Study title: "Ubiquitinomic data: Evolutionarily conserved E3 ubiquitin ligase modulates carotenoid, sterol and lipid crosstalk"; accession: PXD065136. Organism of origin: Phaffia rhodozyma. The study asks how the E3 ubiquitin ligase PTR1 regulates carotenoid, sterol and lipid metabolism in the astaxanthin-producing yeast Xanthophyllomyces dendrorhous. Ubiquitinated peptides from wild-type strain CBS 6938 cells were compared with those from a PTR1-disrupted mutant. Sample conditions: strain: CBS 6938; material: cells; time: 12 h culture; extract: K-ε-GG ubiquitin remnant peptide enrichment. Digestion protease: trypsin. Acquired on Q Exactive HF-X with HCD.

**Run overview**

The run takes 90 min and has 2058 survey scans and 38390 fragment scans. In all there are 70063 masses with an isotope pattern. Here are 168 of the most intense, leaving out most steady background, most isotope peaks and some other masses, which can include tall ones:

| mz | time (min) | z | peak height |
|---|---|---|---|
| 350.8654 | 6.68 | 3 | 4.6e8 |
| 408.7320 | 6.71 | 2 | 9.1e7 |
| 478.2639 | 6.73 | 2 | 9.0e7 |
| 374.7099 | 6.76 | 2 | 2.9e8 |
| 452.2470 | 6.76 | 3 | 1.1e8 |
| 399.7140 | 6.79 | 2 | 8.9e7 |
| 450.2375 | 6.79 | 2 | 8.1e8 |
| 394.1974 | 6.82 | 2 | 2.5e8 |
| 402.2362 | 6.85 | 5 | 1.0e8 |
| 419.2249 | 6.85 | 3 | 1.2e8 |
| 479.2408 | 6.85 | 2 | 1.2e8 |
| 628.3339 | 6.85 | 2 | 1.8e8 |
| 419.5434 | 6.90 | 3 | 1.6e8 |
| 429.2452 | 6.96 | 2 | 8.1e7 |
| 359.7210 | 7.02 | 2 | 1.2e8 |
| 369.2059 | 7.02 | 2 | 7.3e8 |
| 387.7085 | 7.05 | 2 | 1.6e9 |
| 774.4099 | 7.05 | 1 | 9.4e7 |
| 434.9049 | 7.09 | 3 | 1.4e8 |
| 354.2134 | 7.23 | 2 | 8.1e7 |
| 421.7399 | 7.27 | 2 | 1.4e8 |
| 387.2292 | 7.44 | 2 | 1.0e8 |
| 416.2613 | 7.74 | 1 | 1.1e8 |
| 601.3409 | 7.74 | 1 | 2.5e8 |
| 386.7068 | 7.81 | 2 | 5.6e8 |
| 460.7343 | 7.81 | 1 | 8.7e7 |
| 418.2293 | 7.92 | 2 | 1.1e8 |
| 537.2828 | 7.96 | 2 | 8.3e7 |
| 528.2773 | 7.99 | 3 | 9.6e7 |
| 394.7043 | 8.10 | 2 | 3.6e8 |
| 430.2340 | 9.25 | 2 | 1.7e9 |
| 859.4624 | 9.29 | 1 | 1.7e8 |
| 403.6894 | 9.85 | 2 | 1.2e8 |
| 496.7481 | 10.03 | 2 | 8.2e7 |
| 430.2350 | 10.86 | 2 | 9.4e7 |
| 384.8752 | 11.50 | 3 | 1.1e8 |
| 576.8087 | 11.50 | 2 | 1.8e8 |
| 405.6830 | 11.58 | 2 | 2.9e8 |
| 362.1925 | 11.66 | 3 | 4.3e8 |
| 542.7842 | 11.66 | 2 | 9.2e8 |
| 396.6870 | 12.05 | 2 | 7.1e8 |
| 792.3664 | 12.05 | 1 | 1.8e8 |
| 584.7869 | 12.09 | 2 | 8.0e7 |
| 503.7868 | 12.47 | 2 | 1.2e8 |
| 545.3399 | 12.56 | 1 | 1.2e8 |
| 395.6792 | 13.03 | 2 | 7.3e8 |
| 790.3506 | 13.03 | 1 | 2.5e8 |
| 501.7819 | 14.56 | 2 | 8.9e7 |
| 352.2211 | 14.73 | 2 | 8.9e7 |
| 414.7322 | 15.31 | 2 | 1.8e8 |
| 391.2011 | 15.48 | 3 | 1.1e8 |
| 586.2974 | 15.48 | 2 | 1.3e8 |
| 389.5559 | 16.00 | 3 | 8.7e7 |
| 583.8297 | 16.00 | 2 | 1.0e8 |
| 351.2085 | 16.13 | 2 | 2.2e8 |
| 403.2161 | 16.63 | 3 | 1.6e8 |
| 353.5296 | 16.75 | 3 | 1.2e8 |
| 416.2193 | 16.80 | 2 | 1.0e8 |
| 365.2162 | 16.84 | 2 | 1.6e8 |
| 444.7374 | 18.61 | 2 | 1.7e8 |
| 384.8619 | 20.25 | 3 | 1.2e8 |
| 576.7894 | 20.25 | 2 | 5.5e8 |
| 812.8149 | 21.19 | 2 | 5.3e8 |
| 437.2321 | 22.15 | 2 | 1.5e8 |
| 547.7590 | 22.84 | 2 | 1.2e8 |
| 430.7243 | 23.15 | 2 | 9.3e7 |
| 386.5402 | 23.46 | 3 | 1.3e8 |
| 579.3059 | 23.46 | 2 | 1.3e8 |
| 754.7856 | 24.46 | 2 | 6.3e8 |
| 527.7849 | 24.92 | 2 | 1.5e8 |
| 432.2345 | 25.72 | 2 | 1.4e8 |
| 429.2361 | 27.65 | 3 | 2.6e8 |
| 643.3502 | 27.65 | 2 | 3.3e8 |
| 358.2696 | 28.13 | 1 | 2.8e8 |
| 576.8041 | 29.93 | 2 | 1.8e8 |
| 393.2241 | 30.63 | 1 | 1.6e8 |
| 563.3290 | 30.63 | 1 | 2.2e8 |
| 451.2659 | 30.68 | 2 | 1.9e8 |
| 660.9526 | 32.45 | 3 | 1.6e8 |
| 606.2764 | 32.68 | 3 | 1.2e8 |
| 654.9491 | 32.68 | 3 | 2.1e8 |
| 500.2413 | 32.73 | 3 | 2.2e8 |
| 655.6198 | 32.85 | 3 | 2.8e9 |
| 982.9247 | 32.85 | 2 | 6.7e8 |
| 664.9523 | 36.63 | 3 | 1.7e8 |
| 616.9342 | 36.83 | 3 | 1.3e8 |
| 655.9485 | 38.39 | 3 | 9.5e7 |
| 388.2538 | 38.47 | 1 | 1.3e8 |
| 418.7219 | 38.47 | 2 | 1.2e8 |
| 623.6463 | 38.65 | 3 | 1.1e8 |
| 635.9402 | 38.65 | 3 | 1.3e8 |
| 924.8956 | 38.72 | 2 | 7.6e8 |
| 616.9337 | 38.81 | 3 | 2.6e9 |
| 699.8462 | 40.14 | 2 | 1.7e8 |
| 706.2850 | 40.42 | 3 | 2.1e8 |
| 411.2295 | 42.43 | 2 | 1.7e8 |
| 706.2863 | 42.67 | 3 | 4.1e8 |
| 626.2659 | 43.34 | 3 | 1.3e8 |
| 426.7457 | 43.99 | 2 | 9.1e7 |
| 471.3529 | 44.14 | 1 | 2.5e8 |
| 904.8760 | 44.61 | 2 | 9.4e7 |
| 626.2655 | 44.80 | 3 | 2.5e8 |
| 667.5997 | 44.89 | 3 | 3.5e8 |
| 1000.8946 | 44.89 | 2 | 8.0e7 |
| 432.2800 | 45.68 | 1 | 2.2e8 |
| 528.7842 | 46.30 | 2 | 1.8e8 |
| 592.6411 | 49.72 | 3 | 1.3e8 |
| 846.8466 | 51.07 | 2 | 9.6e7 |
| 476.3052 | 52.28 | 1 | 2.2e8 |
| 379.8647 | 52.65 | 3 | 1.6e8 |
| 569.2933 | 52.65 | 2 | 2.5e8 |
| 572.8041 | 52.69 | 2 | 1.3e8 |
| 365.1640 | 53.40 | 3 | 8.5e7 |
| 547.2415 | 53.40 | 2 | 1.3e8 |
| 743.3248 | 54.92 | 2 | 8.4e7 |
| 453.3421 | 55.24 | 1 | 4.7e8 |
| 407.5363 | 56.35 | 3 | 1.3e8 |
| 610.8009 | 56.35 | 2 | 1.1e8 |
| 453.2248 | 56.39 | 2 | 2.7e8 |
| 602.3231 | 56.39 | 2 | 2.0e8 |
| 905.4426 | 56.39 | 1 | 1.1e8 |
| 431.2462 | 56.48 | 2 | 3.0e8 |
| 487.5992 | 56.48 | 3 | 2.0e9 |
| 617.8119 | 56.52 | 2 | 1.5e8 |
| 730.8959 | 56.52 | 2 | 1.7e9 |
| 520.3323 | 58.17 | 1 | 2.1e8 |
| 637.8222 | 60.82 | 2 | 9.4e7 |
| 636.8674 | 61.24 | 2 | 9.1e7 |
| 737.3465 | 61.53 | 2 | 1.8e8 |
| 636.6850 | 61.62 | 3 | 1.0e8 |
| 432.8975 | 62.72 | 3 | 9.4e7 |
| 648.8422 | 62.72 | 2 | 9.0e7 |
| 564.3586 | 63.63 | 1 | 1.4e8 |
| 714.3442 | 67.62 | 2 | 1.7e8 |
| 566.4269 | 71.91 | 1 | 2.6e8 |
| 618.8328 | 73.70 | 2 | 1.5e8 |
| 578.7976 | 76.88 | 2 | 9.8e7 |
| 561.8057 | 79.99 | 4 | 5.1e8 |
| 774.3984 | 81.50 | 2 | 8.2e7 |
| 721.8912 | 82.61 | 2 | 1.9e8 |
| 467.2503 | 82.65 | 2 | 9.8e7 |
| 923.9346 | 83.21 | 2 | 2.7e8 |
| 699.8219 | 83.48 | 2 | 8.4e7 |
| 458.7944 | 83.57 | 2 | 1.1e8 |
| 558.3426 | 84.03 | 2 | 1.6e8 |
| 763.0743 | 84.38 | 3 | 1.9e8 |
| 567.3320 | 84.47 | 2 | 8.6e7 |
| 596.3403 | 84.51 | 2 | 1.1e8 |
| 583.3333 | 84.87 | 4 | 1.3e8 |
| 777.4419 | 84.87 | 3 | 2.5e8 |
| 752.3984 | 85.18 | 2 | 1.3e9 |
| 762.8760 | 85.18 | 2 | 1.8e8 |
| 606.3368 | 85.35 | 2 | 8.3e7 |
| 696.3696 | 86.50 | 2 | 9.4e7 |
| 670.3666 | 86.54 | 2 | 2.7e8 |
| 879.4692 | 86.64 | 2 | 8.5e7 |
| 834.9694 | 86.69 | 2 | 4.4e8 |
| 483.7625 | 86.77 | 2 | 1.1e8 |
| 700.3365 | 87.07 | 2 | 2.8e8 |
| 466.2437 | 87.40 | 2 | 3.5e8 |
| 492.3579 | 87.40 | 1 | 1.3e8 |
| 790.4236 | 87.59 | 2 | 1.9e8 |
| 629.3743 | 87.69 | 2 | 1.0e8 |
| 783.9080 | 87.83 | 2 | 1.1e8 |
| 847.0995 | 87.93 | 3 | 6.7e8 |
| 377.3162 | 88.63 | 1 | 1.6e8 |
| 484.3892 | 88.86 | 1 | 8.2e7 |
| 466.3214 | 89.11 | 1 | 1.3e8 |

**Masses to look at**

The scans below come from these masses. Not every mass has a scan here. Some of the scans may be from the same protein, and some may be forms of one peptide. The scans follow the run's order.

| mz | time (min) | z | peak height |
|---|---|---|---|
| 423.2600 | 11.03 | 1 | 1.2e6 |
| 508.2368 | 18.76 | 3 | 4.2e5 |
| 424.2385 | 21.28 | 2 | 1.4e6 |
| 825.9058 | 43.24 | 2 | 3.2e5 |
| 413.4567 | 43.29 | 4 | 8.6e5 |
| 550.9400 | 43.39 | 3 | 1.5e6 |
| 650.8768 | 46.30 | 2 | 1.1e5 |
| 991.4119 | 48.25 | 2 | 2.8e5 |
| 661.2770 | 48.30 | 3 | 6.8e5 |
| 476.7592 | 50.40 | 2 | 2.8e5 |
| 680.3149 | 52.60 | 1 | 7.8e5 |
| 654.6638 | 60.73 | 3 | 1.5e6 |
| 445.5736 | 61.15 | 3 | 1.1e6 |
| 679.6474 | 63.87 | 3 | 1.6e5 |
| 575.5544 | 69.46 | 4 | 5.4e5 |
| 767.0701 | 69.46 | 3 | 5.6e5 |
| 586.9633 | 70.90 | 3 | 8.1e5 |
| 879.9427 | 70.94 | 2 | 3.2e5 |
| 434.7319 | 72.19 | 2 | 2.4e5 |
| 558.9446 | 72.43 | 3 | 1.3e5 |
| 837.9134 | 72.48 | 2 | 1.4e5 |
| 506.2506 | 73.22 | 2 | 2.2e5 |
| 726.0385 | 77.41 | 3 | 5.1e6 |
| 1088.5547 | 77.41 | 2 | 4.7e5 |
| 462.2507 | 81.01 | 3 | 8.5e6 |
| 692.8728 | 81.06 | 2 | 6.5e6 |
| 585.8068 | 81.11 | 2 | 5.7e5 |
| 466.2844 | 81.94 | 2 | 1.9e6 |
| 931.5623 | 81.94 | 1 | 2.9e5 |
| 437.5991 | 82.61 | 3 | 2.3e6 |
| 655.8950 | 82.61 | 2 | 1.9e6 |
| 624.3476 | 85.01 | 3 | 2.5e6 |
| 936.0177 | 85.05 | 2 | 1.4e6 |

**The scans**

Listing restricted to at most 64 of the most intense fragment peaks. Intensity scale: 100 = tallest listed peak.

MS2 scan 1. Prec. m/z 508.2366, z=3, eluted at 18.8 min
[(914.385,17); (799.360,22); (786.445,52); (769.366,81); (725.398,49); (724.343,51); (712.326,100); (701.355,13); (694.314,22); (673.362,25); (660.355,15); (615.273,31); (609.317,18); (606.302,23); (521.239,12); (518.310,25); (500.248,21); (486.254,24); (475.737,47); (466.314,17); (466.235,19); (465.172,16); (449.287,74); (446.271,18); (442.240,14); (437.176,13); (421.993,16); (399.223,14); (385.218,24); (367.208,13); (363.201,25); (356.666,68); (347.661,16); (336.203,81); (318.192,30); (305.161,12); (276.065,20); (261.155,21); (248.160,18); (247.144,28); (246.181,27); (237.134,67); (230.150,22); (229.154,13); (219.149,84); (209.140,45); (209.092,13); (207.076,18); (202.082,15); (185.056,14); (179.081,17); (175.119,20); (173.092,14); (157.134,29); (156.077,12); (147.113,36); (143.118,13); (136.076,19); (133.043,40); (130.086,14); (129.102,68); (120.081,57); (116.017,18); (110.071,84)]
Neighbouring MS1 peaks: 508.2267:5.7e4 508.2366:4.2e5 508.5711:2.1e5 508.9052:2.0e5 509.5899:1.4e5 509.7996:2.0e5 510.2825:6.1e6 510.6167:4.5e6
Peaks accounted for:
* 147.113 = y1
* 248.160 = y2
* 385.218 = y3
* 500.248 = y4
* 615.273 = y5
* 712.326 = y6
* 356.666 = y6^2+
* 799.360 = y7
* 914.385 = y8
* 237.134 = b2
* 336.203 = b3
* 449.287 = b4
* 609.317 = b5
* 305.161 = b5^2+
* 724.343 = b6
* 129.102 = y1-H2O
* 130.086 = y1-NH3
* 230.150 = y2-H2O
* 367.208 = y3-H2O
* 694.314 = y6-H2O
* 347.661 = y6-H2O^2+
* 318.192 = b3-H2O
* 209.140 = a2
* 276.065 = internal C[+57.0215]D
* 465.172 = internal PDDH
* 110.071 = immonium H
* 133.043 = immonium C(cam)
ID: HVVLC[+57.0215]DSPDDHTK
Conf.: very high
From: Biotin-[acetyl-CoA-carboxylase] ligase (BPL1, A0A1C9U6A9, Phaffia rhodozyma)

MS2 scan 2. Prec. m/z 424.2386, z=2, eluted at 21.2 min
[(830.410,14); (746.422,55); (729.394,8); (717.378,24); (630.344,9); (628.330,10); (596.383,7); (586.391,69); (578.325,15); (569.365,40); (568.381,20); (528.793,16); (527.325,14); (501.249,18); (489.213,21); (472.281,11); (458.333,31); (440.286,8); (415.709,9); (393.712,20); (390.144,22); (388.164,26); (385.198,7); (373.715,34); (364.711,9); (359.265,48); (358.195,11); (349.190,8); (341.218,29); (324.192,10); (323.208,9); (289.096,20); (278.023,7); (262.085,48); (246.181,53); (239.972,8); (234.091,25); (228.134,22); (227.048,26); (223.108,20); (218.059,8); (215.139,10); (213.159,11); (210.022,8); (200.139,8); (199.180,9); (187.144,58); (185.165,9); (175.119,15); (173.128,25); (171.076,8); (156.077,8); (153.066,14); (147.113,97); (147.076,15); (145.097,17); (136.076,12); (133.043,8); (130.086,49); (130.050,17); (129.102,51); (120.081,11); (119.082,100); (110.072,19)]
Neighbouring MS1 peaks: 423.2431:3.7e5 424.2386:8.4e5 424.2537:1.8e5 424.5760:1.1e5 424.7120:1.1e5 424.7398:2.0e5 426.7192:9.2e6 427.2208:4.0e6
Peaks accounted for:
* 147.113 = y1
* 246.181 = y2
* 359.265 = y3
* 458.333 = y4
* 586.391 = y5
* 746.422 = y6
* 373.715 = y6^2+
* 262.085 = b2
* 390.144 = b3
* 489.213 = b4
* 129.102 = y1-H2O
* 130.086 = y1-NH3
* 569.365 = y5-NH3
* 729.394 = y6-NH3
* 234.091 = a2
* 185.165 = internal VL-CO
* 200.139 = internal QV-CO
* 213.159 = internal VL
* 228.134 = internal QV
* 289.096 = internal C[+57.0215]Q
* 341.218 = internal QVL
* 388.164 = internal C[+57.0215]QV
* 440.286 = internal QVLV
* 501.249 = internal C[+57.0215]QVL
* 133.043 = immonium C(cam)
ID: TC[+57.0215]QVLVK
Conf.: very high
From: Vesicle coat complex AP-3, beta subunit (A0A0F7SVZ4, Phaffia rhodozyma)

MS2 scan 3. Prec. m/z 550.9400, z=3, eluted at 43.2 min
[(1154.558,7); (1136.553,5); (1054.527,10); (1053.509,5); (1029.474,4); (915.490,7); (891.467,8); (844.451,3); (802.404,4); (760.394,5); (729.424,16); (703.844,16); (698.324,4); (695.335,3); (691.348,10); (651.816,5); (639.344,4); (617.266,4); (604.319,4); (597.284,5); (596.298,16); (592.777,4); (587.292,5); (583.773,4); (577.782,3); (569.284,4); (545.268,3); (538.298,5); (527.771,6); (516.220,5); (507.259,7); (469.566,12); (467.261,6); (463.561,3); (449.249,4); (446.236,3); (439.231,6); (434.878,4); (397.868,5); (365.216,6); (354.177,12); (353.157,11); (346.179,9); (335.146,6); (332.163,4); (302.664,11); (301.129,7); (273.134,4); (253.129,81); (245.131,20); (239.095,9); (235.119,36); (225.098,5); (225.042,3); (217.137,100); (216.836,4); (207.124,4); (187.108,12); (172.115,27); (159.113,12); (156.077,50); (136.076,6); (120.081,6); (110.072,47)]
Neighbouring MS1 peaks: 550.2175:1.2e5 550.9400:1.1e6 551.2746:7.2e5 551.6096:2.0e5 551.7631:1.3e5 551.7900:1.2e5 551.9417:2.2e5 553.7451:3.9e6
Peaks accounted for:
* 156.077 = y1
* 253.129 = y2
* 354.177 = y3
* 467.261 = y4
* 604.319 = y5
* 302.664 = y5^2+
* 691.348 = y6
* 346.179 = y6^2+
* 891.467 = y8
* 446.236 = y8^2+
* 1054.527 = y9
* 527.771 = y9^2+
* 596.298 = y10^2+
* 703.844 = y12^2+
* 469.566 = y12^3+
* 507.259 = y13^3+
* 245.131 = b2
* 332.163 = b3
* 597.284 = b5
* 592.777 = b10^2+
* 235.119 = y2-H2O
* 449.249 = y4-H2O
* 587.292 = y10-H2O^2+
* 651.816 = y11-NH3^2+
* 695.335 = y12-NH3^2+
* 1029.474 = b9-H2O
* 583.773 = b10-H2O^2+
* 217.137 = a2
* 569.284 = a5
* 545.268 = prec-NH3^3+
* 159.113 = internal VS-CO
* 187.108 = internal VS
* 225.098 = internal SH
* 273.134 = internal HY-CO
* 301.129 = internal HY
* 335.146 = internal SQH-H2O
* 353.157 = internal SQH
* 439.231 = internal SHLT
* 516.220 = internal SQHY
* 110.072 = immonium H
* 136.076 = immonium Y
ID: MLSQHYTVSHLTPH
Conf.: very high
From: Biotin-[acetyl-CoA-carboxylase] ligase (BPL1, A0A1C9U6A9, Phaffia rhodozyma)

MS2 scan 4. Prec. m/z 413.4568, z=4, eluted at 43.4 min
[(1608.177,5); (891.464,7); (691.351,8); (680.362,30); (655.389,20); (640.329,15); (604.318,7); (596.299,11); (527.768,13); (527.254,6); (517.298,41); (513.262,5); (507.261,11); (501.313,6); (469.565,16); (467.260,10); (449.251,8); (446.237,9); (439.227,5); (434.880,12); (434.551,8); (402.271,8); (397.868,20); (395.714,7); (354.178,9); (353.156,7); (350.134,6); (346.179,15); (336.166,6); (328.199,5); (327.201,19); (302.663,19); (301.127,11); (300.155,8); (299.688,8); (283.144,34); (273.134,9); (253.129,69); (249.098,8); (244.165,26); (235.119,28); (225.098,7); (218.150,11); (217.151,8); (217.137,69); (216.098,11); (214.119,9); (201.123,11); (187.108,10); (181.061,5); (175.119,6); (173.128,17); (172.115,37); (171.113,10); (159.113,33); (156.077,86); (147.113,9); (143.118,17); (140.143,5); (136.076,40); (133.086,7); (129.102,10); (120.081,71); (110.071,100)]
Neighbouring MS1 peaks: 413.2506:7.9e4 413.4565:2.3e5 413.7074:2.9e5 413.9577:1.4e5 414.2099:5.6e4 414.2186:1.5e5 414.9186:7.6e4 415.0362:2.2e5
Same neutral mass as scan 3, at another charge and at about the same time. Recurring here: scan 3's y6, y6^2+, y8, y8^2+, y9^2+, y10^2+, y12^3+ and y13^3+.
Peaks accounted for:
* 156.077 = y1
* 253.129 = y2
* 354.178 = y3
* 467.260 = y4
* 604.318 = y5
* 302.663 = y5^2+
* 691.351 = y6
* 346.179 = y6^2+
* 395.714 = y7^2+
* 891.464 = y8
* 446.237 = y8^2+
* 527.768 = y9^2+
* 596.299 = y10^2+
* 397.868 = y10^3+
* 469.565 = y12^3+
* 507.261 = y13^3+
* 235.119 = y2-H2O
* 336.166 = y3-H2O
* 449.251 = y4-H2O
* 217.137 = a2
* 159.113 = internal VS-CO
* 173.128 = internal LS-CO
* 187.108 = internal VS
* 201.123 = internal LS
* 216.098 = internal SQ
* 225.098 = internal SH
* 273.134 = internal HY-CO
* 301.127 = internal HY
* 353.156 = internal SQH
* 439.227 = internal SHLT
* 110.071 = immonium H
* 136.076 = immonium Y
ID: MLSQHYTVSHLTPH
Conf.: very high
From: Biotin-[acetyl-CoA-carboxylase] ligase (BPL1, A0A1C9U6A9, Phaffia rhodozyma)

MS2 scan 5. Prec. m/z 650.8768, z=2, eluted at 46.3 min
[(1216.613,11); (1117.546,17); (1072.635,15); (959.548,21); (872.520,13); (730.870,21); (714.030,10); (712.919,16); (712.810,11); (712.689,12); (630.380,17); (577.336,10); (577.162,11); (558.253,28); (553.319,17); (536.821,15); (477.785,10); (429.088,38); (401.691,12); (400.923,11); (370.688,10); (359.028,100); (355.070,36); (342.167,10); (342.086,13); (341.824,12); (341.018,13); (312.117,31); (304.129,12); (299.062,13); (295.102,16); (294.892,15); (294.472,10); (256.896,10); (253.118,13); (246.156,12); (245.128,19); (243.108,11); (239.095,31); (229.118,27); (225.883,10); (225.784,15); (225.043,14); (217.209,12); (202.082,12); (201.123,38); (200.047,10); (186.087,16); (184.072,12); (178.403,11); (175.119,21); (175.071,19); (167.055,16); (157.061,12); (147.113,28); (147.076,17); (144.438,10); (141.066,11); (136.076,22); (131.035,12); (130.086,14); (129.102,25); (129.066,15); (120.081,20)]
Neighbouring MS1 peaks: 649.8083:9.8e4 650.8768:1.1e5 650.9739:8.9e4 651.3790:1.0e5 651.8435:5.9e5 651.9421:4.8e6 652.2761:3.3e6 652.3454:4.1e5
Peaks accounted for:
* 147.113 = y1
* 630.380 = y6
* 872.520 = y7
* 959.548 = y8
* 1072.635 = y9
* 536.821 = y9^2+
* 229.118 = b2
* 129.102 = y1-H2O
* 130.086 = y1-NH3
* 201.123 = a2
ID: EVLSK[+114.0429]AEIAVK
Conf.: moderate
From: Glycosyl transferase family 8 protein (GLG1, A0A1I9Q709, Phaffia rhodozyma), if the peptide is right

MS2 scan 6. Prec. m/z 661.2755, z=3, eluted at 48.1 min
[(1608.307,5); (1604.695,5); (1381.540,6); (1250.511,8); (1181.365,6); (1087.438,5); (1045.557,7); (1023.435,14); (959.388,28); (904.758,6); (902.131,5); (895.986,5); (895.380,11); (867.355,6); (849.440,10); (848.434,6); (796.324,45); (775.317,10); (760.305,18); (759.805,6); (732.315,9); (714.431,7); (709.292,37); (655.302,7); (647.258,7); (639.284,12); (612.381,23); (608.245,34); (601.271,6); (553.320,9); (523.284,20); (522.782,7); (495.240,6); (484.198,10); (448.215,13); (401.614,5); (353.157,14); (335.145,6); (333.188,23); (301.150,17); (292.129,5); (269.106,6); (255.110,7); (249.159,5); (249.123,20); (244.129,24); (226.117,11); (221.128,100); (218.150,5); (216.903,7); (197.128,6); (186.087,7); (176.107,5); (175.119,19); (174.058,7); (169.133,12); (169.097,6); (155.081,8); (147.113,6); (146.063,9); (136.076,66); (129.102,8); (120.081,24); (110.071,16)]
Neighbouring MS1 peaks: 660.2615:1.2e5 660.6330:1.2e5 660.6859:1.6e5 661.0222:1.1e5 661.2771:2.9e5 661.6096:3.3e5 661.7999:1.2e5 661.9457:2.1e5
Peaks accounted for:
* 175.119 = y1
* 333.188 = y3
* 448.215 = y4
* 608.245 = y5
* 709.292 = y6
* 796.324 = y7
* 959.388 = y8
* 1087.438 = y9
* 1250.511 = y10
* 1381.540 = y11
* 759.805 = y12^2+
* 867.355 = y14^2+
* 249.123 = b2
* 601.271 = b5
* 732.315 = b6
* 895.380 = b7
* 1023.435 = b8
* 221.128 = a2
* 269.106 = internal HM
* 292.129 = internal YQ
* 335.145 = internal SQH-H2O
* 353.157 = internal SQH
* 484.198 = internal SQHM
* 110.071 = immonium H
* 120.081 = immonium F
* 136.076 = immonium Y
ID: TFSQHMYQYSTC[+57.0215]DSAR
Conf.: very high
From: Glycoside hydrolase, superfamily (A0A0F7SG95, Phaffia rhodozyma)

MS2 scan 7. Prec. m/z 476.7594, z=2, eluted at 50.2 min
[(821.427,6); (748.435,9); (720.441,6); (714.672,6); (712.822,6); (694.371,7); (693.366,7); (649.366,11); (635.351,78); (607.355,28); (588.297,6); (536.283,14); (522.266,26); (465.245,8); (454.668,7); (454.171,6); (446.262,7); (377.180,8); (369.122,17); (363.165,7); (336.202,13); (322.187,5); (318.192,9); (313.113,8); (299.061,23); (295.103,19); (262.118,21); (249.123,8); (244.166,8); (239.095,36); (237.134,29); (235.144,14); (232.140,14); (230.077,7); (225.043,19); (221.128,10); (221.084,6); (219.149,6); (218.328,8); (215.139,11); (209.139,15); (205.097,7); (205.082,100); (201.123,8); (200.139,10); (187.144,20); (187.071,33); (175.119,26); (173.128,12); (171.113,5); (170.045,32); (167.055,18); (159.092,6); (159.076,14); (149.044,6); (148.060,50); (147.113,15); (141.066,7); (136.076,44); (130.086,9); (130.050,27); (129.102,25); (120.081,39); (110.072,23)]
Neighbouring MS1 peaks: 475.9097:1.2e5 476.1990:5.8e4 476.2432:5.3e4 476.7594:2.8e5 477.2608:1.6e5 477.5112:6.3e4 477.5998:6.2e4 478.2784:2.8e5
Peaks accounted for:
* 148.060 = y1
* 205.082 = y2
* 237.134 = b2
* 336.202 = b3
* 465.245 = b4
* 522.266 = b5
* 635.351 = b6
* 748.435 = b7
* 130.050 = y1-H2O
* 187.071 = y2-H2O
* 318.192 = b3-H2O
* 209.139 = a2
* 607.355 = a6
* 720.441 = a7
* 110.072 = immonium H
ID: HVVEGLIGE
Conf.: very high
From: Glycosyl transferase family 8 protein (GLG1, A0A1I9Q709, Phaffia rhodozyma)

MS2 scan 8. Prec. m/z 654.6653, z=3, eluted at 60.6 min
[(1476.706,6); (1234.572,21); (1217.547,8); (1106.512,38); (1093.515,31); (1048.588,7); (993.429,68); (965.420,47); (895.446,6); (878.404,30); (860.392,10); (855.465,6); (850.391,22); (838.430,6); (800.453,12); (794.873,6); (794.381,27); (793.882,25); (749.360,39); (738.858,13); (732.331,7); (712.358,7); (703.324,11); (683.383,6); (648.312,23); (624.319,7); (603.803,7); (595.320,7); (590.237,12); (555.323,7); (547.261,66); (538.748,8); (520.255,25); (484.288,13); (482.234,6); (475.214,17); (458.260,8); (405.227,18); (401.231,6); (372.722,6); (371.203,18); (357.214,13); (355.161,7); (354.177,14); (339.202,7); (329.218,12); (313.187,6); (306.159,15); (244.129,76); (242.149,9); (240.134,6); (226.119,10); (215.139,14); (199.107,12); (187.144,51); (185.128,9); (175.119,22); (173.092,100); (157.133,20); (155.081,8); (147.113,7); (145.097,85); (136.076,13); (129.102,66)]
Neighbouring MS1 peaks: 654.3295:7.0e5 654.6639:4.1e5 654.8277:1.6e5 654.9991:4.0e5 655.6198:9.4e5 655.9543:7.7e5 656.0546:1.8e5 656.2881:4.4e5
Peaks accounted for:
* 175.119 = y1
* 306.159 = y2
* 405.227 = y3
* 520.255 = y4
* 648.312 = y5
* 749.360 = y6
* 878.404 = y7
* 993.429 = y8
* 1106.512 = y9
* 1234.572 = y10
* 1476.706 = y11
* 738.858 = y11^2+
* 173.092 = b2
* 244.129 = b3
* 357.214 = b4
* 855.465 = b7
* 732.331 = y6-NH3
* 860.392 = y7-H2O
* 1217.547 = y10-NH3
* 793.882 = y12-H2O^2+
* 794.381 = y12-NH3^2+
* 155.081 = b2-H2O
* 226.119 = b3-H2O
* 339.202 = b4-H2O
* 712.358 = b12-H2O^2+
* 145.097 = a2
* 329.218 = a4
* 157.133 = internal AI-CO
* 185.128 = internal AI
* 242.149 = internal IQ
* 313.187 = internal AIQ
* 371.203 = internal QK[+114.0429]
* 484.288 = internal IQK[+114.0429]
* 555.323 = internal AIQK[+114.0429]
ID: TAAIQK[+114.0429]QIDETQDVMR via the M+1 peak
Conf.: very high
From: Synaptobrevin-like protein (A0A0F7SGA2, Phaffia rhodozyma)

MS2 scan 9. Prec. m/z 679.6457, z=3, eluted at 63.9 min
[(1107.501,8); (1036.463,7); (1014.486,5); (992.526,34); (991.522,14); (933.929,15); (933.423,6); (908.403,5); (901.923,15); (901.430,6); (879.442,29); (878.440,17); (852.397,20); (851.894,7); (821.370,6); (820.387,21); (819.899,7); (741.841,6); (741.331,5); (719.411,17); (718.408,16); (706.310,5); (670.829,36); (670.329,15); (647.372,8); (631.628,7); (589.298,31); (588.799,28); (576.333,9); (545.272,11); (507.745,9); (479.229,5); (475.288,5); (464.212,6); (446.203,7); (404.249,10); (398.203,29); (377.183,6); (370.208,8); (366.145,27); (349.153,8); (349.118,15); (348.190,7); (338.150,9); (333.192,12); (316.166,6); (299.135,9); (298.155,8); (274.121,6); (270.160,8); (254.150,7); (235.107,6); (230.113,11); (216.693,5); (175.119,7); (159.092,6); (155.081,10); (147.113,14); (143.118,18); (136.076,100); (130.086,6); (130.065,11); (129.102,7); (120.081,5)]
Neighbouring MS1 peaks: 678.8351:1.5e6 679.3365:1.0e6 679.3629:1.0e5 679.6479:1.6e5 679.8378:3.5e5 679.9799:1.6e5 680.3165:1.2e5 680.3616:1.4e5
Peaks accounted for:
* 175.119 = y1
* 706.310 = y5
* 908.403 = y7
* 1036.463 = y8
* 1107.501 = y9
* 741.331 = y12^2+
* 631.628 = y17^3+
* 299.135 = b4
* 398.203 = b5
* 370.208 = a5
* 120.081 = immonium F
ID: SGPGVSATC[+57.0215]LAQTTHC[+57.0215]FSR
Conf.: high
From: Biotin-[acetyl-CoA-carboxylase] ligase (BPL1, A0A1C9U6A9, Phaffia rhodozyma)

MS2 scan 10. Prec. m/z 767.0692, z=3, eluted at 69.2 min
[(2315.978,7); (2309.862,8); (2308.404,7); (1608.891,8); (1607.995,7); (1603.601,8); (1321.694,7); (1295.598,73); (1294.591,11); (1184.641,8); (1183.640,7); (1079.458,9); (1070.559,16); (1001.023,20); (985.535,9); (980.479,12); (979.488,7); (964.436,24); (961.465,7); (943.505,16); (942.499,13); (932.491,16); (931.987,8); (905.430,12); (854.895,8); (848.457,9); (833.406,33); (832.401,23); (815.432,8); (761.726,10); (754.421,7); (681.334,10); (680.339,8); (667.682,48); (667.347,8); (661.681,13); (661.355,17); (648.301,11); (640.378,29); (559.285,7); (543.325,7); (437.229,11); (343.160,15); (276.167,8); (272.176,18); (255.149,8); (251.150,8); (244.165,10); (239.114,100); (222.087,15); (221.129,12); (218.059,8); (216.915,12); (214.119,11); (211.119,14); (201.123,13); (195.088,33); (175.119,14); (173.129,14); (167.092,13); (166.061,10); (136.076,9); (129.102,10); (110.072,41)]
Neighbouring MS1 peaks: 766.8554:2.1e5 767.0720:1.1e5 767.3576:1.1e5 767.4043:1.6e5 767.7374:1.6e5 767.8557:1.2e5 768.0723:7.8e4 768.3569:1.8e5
Peaks accounted for:
* 175.119 = y1
* 543.325 = y5
* 640.378 = y6
* 754.421 = y7
* 942.499 = y9
* 1070.559 = y10
* 1183.640 = y11
* 931.987 = y17^2+
* 667.347 = y18^3+
* 437.229 = b3
* 272.176 = a2
* 110.072 = immonium H
* 932.491 = y17^2+ iso1
* 1184.641 = y11 iso1
ID: WLHSDQLVHLQSTNPPTAVR
Conf.: high
From: Biotin-[acetyl-CoA-carboxylase] ligase (BPL1, A0A1C9U6A9, Phaffia rhodozyma)

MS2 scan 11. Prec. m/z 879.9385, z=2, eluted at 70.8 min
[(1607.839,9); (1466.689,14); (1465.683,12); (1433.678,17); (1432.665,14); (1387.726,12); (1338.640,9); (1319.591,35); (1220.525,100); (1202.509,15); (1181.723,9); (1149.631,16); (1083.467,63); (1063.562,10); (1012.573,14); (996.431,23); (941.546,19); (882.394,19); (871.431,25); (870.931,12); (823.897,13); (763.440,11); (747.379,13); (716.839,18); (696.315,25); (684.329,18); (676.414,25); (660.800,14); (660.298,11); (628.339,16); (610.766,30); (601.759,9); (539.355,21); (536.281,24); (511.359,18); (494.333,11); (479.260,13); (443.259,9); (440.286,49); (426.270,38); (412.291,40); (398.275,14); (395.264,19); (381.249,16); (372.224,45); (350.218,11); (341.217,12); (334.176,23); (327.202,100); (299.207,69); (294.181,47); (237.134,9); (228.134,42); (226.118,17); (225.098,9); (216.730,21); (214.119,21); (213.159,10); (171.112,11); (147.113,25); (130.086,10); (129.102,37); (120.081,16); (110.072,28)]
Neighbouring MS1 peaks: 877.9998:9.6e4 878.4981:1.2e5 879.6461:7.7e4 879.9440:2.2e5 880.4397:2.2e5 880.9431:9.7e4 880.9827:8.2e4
Peaks accounted for:
* 147.113 = y1
* 294.181 = y2
* 479.260 = y4
* 536.281 = y5
* 696.315 = y6
* 882.394 = y7
* 996.431 = y8
* 1083.467 = y9
* 1220.525 = y10
* 610.766 = y10^2+
* 1319.591 = y11
* 660.298 = y11^2+
* 1432.665 = y12
* 716.839 = y12^2+
* 171.112 = b2
* 228.134 = b3
* 327.202 = b4
* 440.286 = b5
* 539.355 = b6
* 676.414 = b7
* 763.440 = b8
* 1063.562 = b10
* 1465.683 = b14
* 129.102 = y1-H2O
* 130.086 = y1-NH3
* 1202.509 = y10-H2O
* 601.759 = y10-H2O^2+
* 299.207 = a4
* 412.291 = a5
* 511.359 = a6
* 870.931 = prec-H2O^2+
* 871.431 = prec-NH3^2+
* 213.159 = internal VL
* 214.119 = internal GGV
* 225.098 = internal HS
* 237.134 = internal VH
* 350.218 = internal LVH
* 110.072 = immonium H
* 120.081 = immonium F
* 660.800 = y11^2+ iso1
* 1433.678 = y12 iso1
* 1466.689 = b14 iso1
ID: LGGVLVHSNWC[+57.0215]GGQFK
Conf.: very high
From: Biotin-[acetyl-CoA-carboxylase] ligase (BPL1, A0A1C9U6A9, Phaffia rhodozyma)

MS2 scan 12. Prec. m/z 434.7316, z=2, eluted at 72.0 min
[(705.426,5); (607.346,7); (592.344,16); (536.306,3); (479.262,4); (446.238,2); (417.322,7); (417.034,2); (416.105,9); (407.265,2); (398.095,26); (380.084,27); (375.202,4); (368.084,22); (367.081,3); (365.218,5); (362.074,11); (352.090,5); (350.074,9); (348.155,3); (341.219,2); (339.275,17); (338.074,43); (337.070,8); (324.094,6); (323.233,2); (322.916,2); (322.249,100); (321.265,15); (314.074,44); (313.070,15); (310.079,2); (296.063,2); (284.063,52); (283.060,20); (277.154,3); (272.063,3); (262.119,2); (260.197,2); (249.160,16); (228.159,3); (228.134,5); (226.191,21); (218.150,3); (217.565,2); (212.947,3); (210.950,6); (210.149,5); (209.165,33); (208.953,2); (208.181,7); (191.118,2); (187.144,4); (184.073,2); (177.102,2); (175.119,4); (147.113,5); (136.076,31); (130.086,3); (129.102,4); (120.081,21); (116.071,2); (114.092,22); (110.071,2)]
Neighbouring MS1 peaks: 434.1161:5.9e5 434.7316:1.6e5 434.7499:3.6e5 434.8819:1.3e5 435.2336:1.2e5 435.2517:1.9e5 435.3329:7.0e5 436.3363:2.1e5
Peaks accounted for:
* 147.113 = y1
* 260.197 = y2
* 407.265 = y3
* 536.306 = y4
* 607.346 = y5
* 262.119 = b3
* 129.102 = y1-H2O
* 130.086 = y1-NH3
* 120.081 = immonium F
ID: GGFAEFIK
Conf.: high
From: Biotin-[acetyl-CoA-carboxylase] ligase (BPL1, A0A1C9U6A9, Phaffia rhodozyma)
Probable co-eluting peptide: YLLNFAK (2+), giving y2 218.150, b2 277.154, y3 365.218, y4 479.262, y5 592.344, y6 705.426

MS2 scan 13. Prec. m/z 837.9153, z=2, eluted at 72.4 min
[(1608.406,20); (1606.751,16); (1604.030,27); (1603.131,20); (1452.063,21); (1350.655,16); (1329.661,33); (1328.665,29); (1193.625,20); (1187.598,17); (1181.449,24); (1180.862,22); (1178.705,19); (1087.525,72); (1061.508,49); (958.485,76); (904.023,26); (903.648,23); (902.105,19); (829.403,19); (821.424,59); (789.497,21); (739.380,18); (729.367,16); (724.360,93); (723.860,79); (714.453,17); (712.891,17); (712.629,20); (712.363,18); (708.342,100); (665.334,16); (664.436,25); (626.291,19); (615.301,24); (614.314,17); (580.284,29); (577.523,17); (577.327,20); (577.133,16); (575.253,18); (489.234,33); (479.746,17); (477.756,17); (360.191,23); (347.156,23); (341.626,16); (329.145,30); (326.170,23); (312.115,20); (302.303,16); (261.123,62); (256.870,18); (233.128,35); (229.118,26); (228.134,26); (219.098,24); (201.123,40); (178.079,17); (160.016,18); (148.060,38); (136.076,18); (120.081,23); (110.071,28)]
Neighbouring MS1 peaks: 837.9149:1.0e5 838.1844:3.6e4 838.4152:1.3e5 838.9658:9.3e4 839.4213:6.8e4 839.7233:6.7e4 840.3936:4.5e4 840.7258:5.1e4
Peaks accounted for:
* 580.284 = y5
* 708.342 = y7
* 821.424 = y8
* 958.485 = y9
* 479.746 = y9^2+
* 1087.525 = y10
* 723.860 = y13^2+
* 229.118 = b2
* 326.170 = b3
* 489.234 = b4
* 201.123 = a2
* 829.403 = prec-NH3^2+
* 360.191 = internal PYV
* 626.291 = internal PYVEH
* 739.380 = internal PYVEHI
* 110.071 = immonium H
* 136.076 = immonium Y
* 724.360 = y13^2+ iso1
ID: DLPYVEHIGAYGNAR
Conf.: very high
From: Biotin-[acetyl-CoA-carboxylase] ligase (BPL1, A0A1C9U6A9, Phaffia rhodozyma)

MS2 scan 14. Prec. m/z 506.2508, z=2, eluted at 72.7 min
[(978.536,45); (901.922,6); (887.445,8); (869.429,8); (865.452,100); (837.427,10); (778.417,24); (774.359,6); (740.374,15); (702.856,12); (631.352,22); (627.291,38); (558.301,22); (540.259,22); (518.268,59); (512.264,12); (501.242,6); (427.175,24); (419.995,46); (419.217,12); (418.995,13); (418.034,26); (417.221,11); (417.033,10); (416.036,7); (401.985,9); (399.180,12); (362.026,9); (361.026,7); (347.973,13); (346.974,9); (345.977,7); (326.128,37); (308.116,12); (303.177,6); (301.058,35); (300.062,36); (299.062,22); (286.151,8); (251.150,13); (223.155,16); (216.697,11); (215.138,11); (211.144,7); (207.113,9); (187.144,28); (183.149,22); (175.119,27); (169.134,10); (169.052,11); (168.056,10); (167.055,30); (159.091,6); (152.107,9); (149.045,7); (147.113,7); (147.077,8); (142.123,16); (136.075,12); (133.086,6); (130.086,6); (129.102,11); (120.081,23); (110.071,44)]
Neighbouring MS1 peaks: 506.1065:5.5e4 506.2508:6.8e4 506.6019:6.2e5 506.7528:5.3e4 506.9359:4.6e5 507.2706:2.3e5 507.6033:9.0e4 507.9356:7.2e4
Peaks accounted for:
* 175.119 = y1
* 540.259 = y4
* 627.291 = y5
* 740.374 = y6
* 837.427 = y7
* 419.217 = y7^2+
* 147.077 = a2
* 120.081 = immonium F
ID: SSPLSSMFR
Conf.: high
From: Tpt-domain-containing protein (A0A0F7SM28, Phaffia rhodozyma)
Probable co-eluting peptide: LTGMHISFITNQR (3+), giving b2 215.138, y2 303.177, y3 417.221, y4 518.268, y5 631.352, y6 778.417, y7 865.452, b8 887.445, y8 978.536

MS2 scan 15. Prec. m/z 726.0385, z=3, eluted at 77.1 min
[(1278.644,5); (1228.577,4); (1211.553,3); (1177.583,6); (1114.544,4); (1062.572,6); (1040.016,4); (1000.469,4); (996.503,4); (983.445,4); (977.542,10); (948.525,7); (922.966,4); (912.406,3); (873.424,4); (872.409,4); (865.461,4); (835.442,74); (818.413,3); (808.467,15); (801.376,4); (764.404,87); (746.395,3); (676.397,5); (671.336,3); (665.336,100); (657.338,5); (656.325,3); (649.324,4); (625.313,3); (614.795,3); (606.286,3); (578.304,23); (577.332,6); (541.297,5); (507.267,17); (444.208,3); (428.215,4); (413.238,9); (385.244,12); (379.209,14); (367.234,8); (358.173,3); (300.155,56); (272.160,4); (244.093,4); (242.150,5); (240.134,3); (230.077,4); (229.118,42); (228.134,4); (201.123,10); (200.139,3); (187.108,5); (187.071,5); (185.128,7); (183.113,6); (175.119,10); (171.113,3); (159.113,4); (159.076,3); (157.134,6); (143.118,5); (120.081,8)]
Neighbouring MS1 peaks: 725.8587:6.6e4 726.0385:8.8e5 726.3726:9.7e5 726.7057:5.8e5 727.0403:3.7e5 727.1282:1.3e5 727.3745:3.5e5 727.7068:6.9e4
Peaks accounted for:
* 175.119 = y1
* 379.209 = y3
* 507.267 = y4
* 578.304 = y5
* 665.336 = y6
* 764.404 = y7
* 835.442 = y8
* 948.525 = y9
* 1062.572 = y10
* 1278.644 = y12
* 818.413 = y14^2+
* 229.118 = b2
* 300.155 = b3
* 413.238 = b4
* 541.297 = b5
* 656.325 = b6
* 1114.544 = b9
* 1228.577 = b10
* 614.795 = b10^2+
* 671.336 = b11^2+
* 746.395 = y7-H2O
* 873.424 = y15-H2O^2+
* 1211.553 = b10-NH3
* 606.286 = b10-NH3^2+
* 201.123 = a2
* 272.160 = a3
* 385.244 = a4
* 143.118 = internal AV-CO
* 157.134 = internal AL-CO
* 159.076 = internal SA
* 159.113 = internal VS-CO
* 171.113 = internal AV
* 185.128 = internal AL
* 187.071 = internal DA
* 187.108 = internal VS
* 200.139 = internal NL-CO
* 228.134 = internal NL
* 230.077 = internal DN
* 242.150 = internal LQ
* 244.093 = internal QD
* 358.173 = internal DK[+114.0429]
* 428.215 = internal DALQ
* 444.208 = internal TDNL
* 120.081 = immonium F
ID: LDALQDK[+114.0429]TDNLAVSAQGFR
Conf.: very high
From: Synaptobrevin-like protein (A0A0F7SGA2, Phaffia rhodozyma)

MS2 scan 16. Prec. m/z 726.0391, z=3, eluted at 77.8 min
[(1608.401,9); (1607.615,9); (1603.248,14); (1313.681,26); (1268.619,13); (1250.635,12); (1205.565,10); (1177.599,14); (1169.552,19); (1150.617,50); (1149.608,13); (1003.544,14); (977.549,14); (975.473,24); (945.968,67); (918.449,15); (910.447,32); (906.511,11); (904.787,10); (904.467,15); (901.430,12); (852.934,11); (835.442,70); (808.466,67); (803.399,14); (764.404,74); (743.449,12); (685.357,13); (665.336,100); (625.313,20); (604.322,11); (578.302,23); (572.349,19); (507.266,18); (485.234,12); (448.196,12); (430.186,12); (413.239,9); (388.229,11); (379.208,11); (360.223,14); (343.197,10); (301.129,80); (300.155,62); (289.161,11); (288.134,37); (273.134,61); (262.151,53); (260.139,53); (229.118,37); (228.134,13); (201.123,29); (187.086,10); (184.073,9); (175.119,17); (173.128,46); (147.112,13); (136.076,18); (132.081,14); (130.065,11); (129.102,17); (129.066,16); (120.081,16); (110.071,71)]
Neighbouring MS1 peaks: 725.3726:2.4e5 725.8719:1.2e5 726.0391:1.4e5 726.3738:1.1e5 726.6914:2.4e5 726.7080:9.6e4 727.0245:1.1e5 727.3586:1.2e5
Same precursor as scan 15. The peaks in common include scan 15's b4, y1, y3, y4, y5, y6, y7 and y8.
Peaks accounted for:
* 175.119 = y1
* 379.208 = y3
* 507.266 = y4
* 578.302 = y5
* 665.336 = y6
* 764.404 = y7
* 835.442 = y8
* 1177.599 = y11
* 229.118 = b2
* 300.155 = b3
* 413.239 = b4
* 201.123 = a2
* 120.081 = immonium F
ID: LDALQDK[+114.0429]TDNLAVSAQGFR
Conf.: very high
From: Synaptobrevin-like protein (A0A0F7SGA2, Phaffia rhodozyma)
Probable co-eluting peptide: TWADVSHLVGHGPTETLDSR (3+), giving y2 262.151, b2 288.134, y8 918.449, y9 975.473, y11 1169.552, y12 1268.619

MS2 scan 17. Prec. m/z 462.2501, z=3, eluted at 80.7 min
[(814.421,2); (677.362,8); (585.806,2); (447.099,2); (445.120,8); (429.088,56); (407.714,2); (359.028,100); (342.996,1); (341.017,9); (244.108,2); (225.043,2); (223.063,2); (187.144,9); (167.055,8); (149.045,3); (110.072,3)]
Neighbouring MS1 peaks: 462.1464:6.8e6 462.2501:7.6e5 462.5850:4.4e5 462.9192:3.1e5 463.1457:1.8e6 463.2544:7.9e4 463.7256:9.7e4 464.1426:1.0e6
Peaks accounted for:
* 677.362 = y5
* 814.421 = y6
* 407.714 = y6^2+
* 585.806 = y9^2+
* 187.144 = a2
* 110.072 = immonium H
ID: TLGWLHPEIYR
Conf.: high
From: Glycosyl transferase family 8 protein (GLG1, A0A1I9Q709, Phaffia rhodozyma)

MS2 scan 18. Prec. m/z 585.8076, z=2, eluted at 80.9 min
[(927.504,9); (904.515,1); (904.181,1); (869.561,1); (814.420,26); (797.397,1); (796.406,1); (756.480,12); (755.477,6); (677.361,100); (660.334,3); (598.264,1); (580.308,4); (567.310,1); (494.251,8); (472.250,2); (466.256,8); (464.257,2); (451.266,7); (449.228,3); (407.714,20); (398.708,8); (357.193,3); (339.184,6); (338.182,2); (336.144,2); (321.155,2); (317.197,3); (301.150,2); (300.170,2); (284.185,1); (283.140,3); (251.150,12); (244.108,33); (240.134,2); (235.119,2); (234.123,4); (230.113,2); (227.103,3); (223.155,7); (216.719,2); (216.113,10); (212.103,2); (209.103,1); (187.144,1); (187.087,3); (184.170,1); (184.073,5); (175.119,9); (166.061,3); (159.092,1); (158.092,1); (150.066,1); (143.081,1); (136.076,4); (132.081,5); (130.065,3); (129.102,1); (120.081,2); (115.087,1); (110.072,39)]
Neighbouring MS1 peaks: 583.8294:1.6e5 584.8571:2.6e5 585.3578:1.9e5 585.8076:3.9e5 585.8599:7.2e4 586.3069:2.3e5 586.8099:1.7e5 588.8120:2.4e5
Relative to scan 17, the neutral mass is about 214.13 Da lighter. The peaks in common include scan 17's y5, y6 and y6^2+.
Peaks accounted for:
* 175.119 = y1
* 338.182 = y2
* 451.266 = y3
* 580.308 = y4
* 677.361 = y5
* 339.184 = y5^2+
* 814.420 = y6
* 407.714 = y6^2+
* 927.504 = y7
* 464.257 = y7^2+
* 244.108 = b2
* 357.193 = b3
* 494.251 = b4
* 158.092 = y1-NH3
* 321.155 = y2-NH3
* 660.334 = y5-NH3
* 796.406 = y6-H2O
* 797.397 = y6-NH3
* 398.708 = y6-H2O^2+
* 216.113 = a2
* 466.256 = a4
* 223.155 = internal LH-CO
* 227.103 = internal PE
* 235.119 = internal HP
* 251.150 = internal LH
* 300.170 = internal WL
* 110.072 = immonium H
* 136.076 = immonium Y
* 159.092 = immonium W
ID: GWLHPEIYR
Conf.: very high
From: Glycosyl transferase family 8 protein (GLG1, A0A1I9Q709, Phaffia rhodozyma)

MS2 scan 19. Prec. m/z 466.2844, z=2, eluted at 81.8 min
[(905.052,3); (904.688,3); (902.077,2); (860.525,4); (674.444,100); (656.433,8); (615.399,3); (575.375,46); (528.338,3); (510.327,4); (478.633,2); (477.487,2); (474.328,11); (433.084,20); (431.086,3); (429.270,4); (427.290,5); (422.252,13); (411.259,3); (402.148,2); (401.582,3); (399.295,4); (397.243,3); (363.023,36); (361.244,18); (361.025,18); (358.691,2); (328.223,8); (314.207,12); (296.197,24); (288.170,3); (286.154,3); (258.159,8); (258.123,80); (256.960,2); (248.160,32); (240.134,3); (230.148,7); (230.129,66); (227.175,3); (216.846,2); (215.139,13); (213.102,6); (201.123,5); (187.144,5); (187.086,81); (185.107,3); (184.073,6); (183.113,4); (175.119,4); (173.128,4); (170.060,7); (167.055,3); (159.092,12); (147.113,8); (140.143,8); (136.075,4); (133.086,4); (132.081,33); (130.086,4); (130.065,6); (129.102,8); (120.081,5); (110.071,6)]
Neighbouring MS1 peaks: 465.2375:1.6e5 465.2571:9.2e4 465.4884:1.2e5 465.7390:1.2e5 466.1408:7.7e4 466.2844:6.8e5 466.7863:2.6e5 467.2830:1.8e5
Peaks accounted for:
* 147.113 = y1
* 248.160 = y2
* 361.244 = y3
* 474.328 = y4
* 575.375 = y5
* 674.444 = y6
* 860.525 = y7
* 258.123 = b2
* 129.102 = y1-H2O
* 130.086 = y1-NH3
* 230.148 = y2-H2O
* 656.433 = y6-H2O
* 422.252 = y7-NH3^2+
* 230.129 = a2
* 173.128 = internal VT-CO
* 183.113 = internal VT-H2O
* 187.144 = internal TL-CO
* 201.123 = internal VT
* 215.139 = internal TL
* 227.175 = internal LL
* 258.159 = internal WV-CO
* 286.154 = internal WV
* 296.197 = internal VTL-H2O
* 314.207 = internal VTL
* 328.223 = internal TLL
* 427.290 = internal VTLL
* 429.270 = internal TLLT
* 159.092 = immonium W
ID: AWVTLLTK
Conf.: very high
From: Glycosyl transferase family 8 protein (GLG1, A0A1I9Q709, Phaffia rhodozyma)

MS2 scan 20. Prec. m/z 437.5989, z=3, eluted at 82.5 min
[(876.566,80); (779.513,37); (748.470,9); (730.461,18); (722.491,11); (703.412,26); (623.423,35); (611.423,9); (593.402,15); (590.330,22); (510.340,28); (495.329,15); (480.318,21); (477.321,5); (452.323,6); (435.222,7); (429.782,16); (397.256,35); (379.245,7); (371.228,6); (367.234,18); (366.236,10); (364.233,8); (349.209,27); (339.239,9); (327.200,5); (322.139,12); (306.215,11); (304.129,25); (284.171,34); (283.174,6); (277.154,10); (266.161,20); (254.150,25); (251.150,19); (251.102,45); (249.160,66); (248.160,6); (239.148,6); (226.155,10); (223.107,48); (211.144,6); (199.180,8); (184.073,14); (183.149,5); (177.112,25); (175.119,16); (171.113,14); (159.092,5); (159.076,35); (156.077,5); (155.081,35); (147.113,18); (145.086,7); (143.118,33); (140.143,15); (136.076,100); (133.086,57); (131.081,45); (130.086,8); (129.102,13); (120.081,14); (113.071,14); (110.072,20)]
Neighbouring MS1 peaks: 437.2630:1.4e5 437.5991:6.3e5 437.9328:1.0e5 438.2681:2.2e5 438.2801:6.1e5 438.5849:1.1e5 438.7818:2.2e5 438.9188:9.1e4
Peaks accounted for:
* 147.113 = y1
* 284.171 = y2
* 397.256 = y3
* 510.340 = y4
* 623.423 = y5
* 722.491 = y6
* 779.513 = y7
* 876.566 = y8
* 495.329 = y9^2+
* 159.076 = b2
* 322.139 = b3
* 435.222 = b4
* 129.102 = y1-H2O
* 130.086 = y1-NH3
* 266.161 = y2-H2O
* 379.245 = y3-H2O
* 304.129 = b3-H2O
* 131.081 = a2
* 155.081 = internal PG
* 183.149 = internal LP-CO
* 211.144 = internal LP
* 223.107 = internal SY-CO
* 249.160 = internal YL-CO
* 251.102 = internal SY
* 251.150 = internal LH
* 254.150 = internal PGV
* 277.154 = internal YL
* 364.233 = internal ILH
* 367.234 = internal LPGV
* 477.321 = internal LILH
* 480.318 = internal PGVLI
* 593.402 = internal PGVLIL
* 110.072 = immonium H
* 136.076 = immonium Y
ID: ASYLPGVLILHK
Conf.: very high
From: Glycosyl transferase family 8 protein (GLG1, A0A1I9Q709, Phaffia rhodozyma)

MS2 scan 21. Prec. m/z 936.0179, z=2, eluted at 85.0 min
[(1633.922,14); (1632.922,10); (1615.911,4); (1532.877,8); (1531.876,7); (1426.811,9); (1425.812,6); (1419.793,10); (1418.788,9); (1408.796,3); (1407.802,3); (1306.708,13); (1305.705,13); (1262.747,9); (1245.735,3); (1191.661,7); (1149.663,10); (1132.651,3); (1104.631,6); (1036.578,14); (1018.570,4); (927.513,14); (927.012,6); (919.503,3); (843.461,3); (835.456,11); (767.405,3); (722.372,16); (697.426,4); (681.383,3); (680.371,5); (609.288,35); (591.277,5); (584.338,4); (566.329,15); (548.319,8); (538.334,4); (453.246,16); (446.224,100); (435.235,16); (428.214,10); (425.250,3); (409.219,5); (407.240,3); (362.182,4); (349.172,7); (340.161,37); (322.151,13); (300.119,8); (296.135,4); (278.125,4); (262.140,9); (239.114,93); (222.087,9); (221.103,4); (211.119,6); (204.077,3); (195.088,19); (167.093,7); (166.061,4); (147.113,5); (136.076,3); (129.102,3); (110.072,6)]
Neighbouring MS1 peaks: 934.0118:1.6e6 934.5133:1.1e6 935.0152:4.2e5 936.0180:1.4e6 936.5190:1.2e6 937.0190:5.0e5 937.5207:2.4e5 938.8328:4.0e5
Peaks accounted for:
* 147.113 = y1
* 262.140 = y2
* 349.172 = y3
* 446.224 = y4
* 609.288 = y5
* 722.372 = y6
* 835.456 = y7
* 1104.631 = y10
* 1191.661 = y11
* 1305.705 = y12
* 1418.788 = y13
* 1531.876 = y14
* 1632.922 = y15
* 239.114 = b2
* 340.161 = b3
* 453.246 = b4
* 566.329 = b5
* 680.371 = b6
* 767.405 = b7
* 1036.578 = b10
* 1149.663 = b11
* 1262.747 = b12
* 1425.812 = b13
* 129.102 = y1-H2O
* 428.214 = y4-H2O
* 591.277 = y5-H2O
* 221.103 = b2-H2O
* 322.151 = b3-H2O
* 435.235 = b4-H2O
* 548.319 = b5-H2O
* 919.503 = b9-H2O
* 1018.570 = b10-H2O
* 1407.802 = b13-H2O
* 1408.796 = b13-NH3
* 211.119 = a2
* 425.250 = a4
* 538.334 = a5
* 927.012 = prec-H2O^2+
* 300.119 = internal PSD
* 110.072 = immonium H
* 136.076 = immonium Y
* 927.513 = prec-H2O^2+ iso1
* 1306.708 = y12 iso1
* 1419.793 = y13 iso1
* 1426.811 = b13 iso1
* 1532.877 = y14 iso1
* 1633.922 = y15 iso1
ID: THTLLNSGLVILYPSDK
Conf.: very high
From: Glycosyl transferase family 8 protein (GLG1, A0A1I9Q709, Phaffia rhodozyma)

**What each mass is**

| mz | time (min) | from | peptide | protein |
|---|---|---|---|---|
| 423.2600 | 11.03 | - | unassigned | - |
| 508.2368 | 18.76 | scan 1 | HVVLC[+57.0215]DSPDDHTK | BPL1 |
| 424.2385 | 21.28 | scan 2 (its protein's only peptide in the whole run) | TC[+57.0215]QVLVK | Vesicle coat complex AP-3, beta subunit (A0A0F7SVZ4) (rests on one peptide) |
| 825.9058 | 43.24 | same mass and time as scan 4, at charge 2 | MLSQHYTVSHLTPH | BPL1 |
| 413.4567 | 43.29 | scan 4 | MLSQHYTVSHLTPH | BPL1 |
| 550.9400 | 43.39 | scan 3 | MLSQHYTVSHLTPH | BPL1 |
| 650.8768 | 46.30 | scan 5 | EVLSK[+114.0429]AEIAVK (uncertain) | GLG1, if the peptide is right |
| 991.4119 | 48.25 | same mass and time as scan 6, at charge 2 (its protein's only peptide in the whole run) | TFSQHMYQYSTC[+57.0215]DSAR | Glycoside hydrolase, superfamily (A0A0F7SG95) (rests on one peptide) |
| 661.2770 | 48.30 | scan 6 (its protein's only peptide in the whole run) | TFSQHMYQYSTC[+57.0215]DSAR | Glycoside hydrolase, superfamily (A0A0F7SG95) (rests on one peptide) |
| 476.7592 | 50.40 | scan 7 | HVVEGLIGE | GLG1 |
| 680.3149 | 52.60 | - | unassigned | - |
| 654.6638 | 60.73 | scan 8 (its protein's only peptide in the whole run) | TAAIQK[+114.0429]QIDETQDVMR via the M+1 peak | Synaptobrevin-like protein (A0A0F7SGA2) (rests on one peptide) |
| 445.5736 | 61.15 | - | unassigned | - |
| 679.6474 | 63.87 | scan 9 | SGPGVSATC[+57.0215]LAQTTHC[+57.0215]FSR | BPL1 |
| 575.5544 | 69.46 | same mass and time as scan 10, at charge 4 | WLHSDQLVHLQSTNPPTAVR | BPL1 |
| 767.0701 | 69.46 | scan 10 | WLHSDQLVHLQSTNPPTAVR | BPL1 |
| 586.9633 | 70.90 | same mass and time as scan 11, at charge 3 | LGGVLVHSNWC[+57.0215]GGQFK | BPL1 |
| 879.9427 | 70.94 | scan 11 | LGGVLVHSNWC[+57.0215]GGQFK | BPL1 |
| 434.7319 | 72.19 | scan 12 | GGFAEFIK | BPL1 |
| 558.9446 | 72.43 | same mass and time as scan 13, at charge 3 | DLPYVEHIGAYGNAR | BPL1 |
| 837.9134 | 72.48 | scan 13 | DLPYVEHIGAYGNAR | BPL1 |
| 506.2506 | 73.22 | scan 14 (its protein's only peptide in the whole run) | SSPLSSMFR | Tpt-domain-containing protein (A0A0F7SM28) (rests on one peptide) |
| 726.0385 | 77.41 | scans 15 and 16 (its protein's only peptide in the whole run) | LDALQDK[+114.0429]TDNLAVSAQGFR | Synaptobrevin-like protein (A0A0F7SGA2) (rests on one peptide) |
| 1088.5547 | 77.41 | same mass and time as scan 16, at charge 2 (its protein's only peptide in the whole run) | LDALQDK[+114.0429]TDNLAVSAQGFR | Synaptobrevin-like protein (A0A0F7SGA2) (rests on one peptide) |
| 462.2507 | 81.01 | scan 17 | TLGWLHPEIYR | GLG1 |
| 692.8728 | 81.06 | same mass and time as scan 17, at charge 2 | TLGWLHPEIYR | GLG1 |
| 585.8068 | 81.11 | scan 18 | GWLHPEIYR | GLG1 |
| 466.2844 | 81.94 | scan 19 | AWVTLLTK | GLG1 |
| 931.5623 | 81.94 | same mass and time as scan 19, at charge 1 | AWVTLLTK | GLG1 |
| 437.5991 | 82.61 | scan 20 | ASYLPGVLILHK | GLG1 |
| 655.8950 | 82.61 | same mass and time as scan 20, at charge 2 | ASYLPGVLILHK | GLG1 |
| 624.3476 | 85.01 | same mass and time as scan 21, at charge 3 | THTLLNSGLVILYPSDK | GLG1 |
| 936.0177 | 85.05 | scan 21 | THTLLNSGLVILYPSDK | GLG1 |

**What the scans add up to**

- Scans 1, 3, 4, 9, 10, 11, 12 and 13: 7 peptides of Biotin-[acetyl-CoA-carboxylase] ligase (BPL1, A0A1C9U6A9, Phaffia rhodozyma). These scans cover residues 11-43, 64-78, 396-408, 570-585, 652-659 and 665-684 of its 748 residues.
- Scans 7, 17, 18, 19, 20 and 21: 6 peptides of Glycosyl transferase family 8 protein (GLG1, A0A1I9Q709, Phaffia rhodozyma). These scans cover residues 8-27, 173-189, 235-245 and 299-307 of its 307 residues. Scan 5 may belong here too.
- Scans 8, 15 and 16: 2 peptides of Synaptobrevin-like protein (A0A0F7SGA2, Phaffia rhodozyma). These scans cover residues 36-51 and 64-82 of its 124 residues.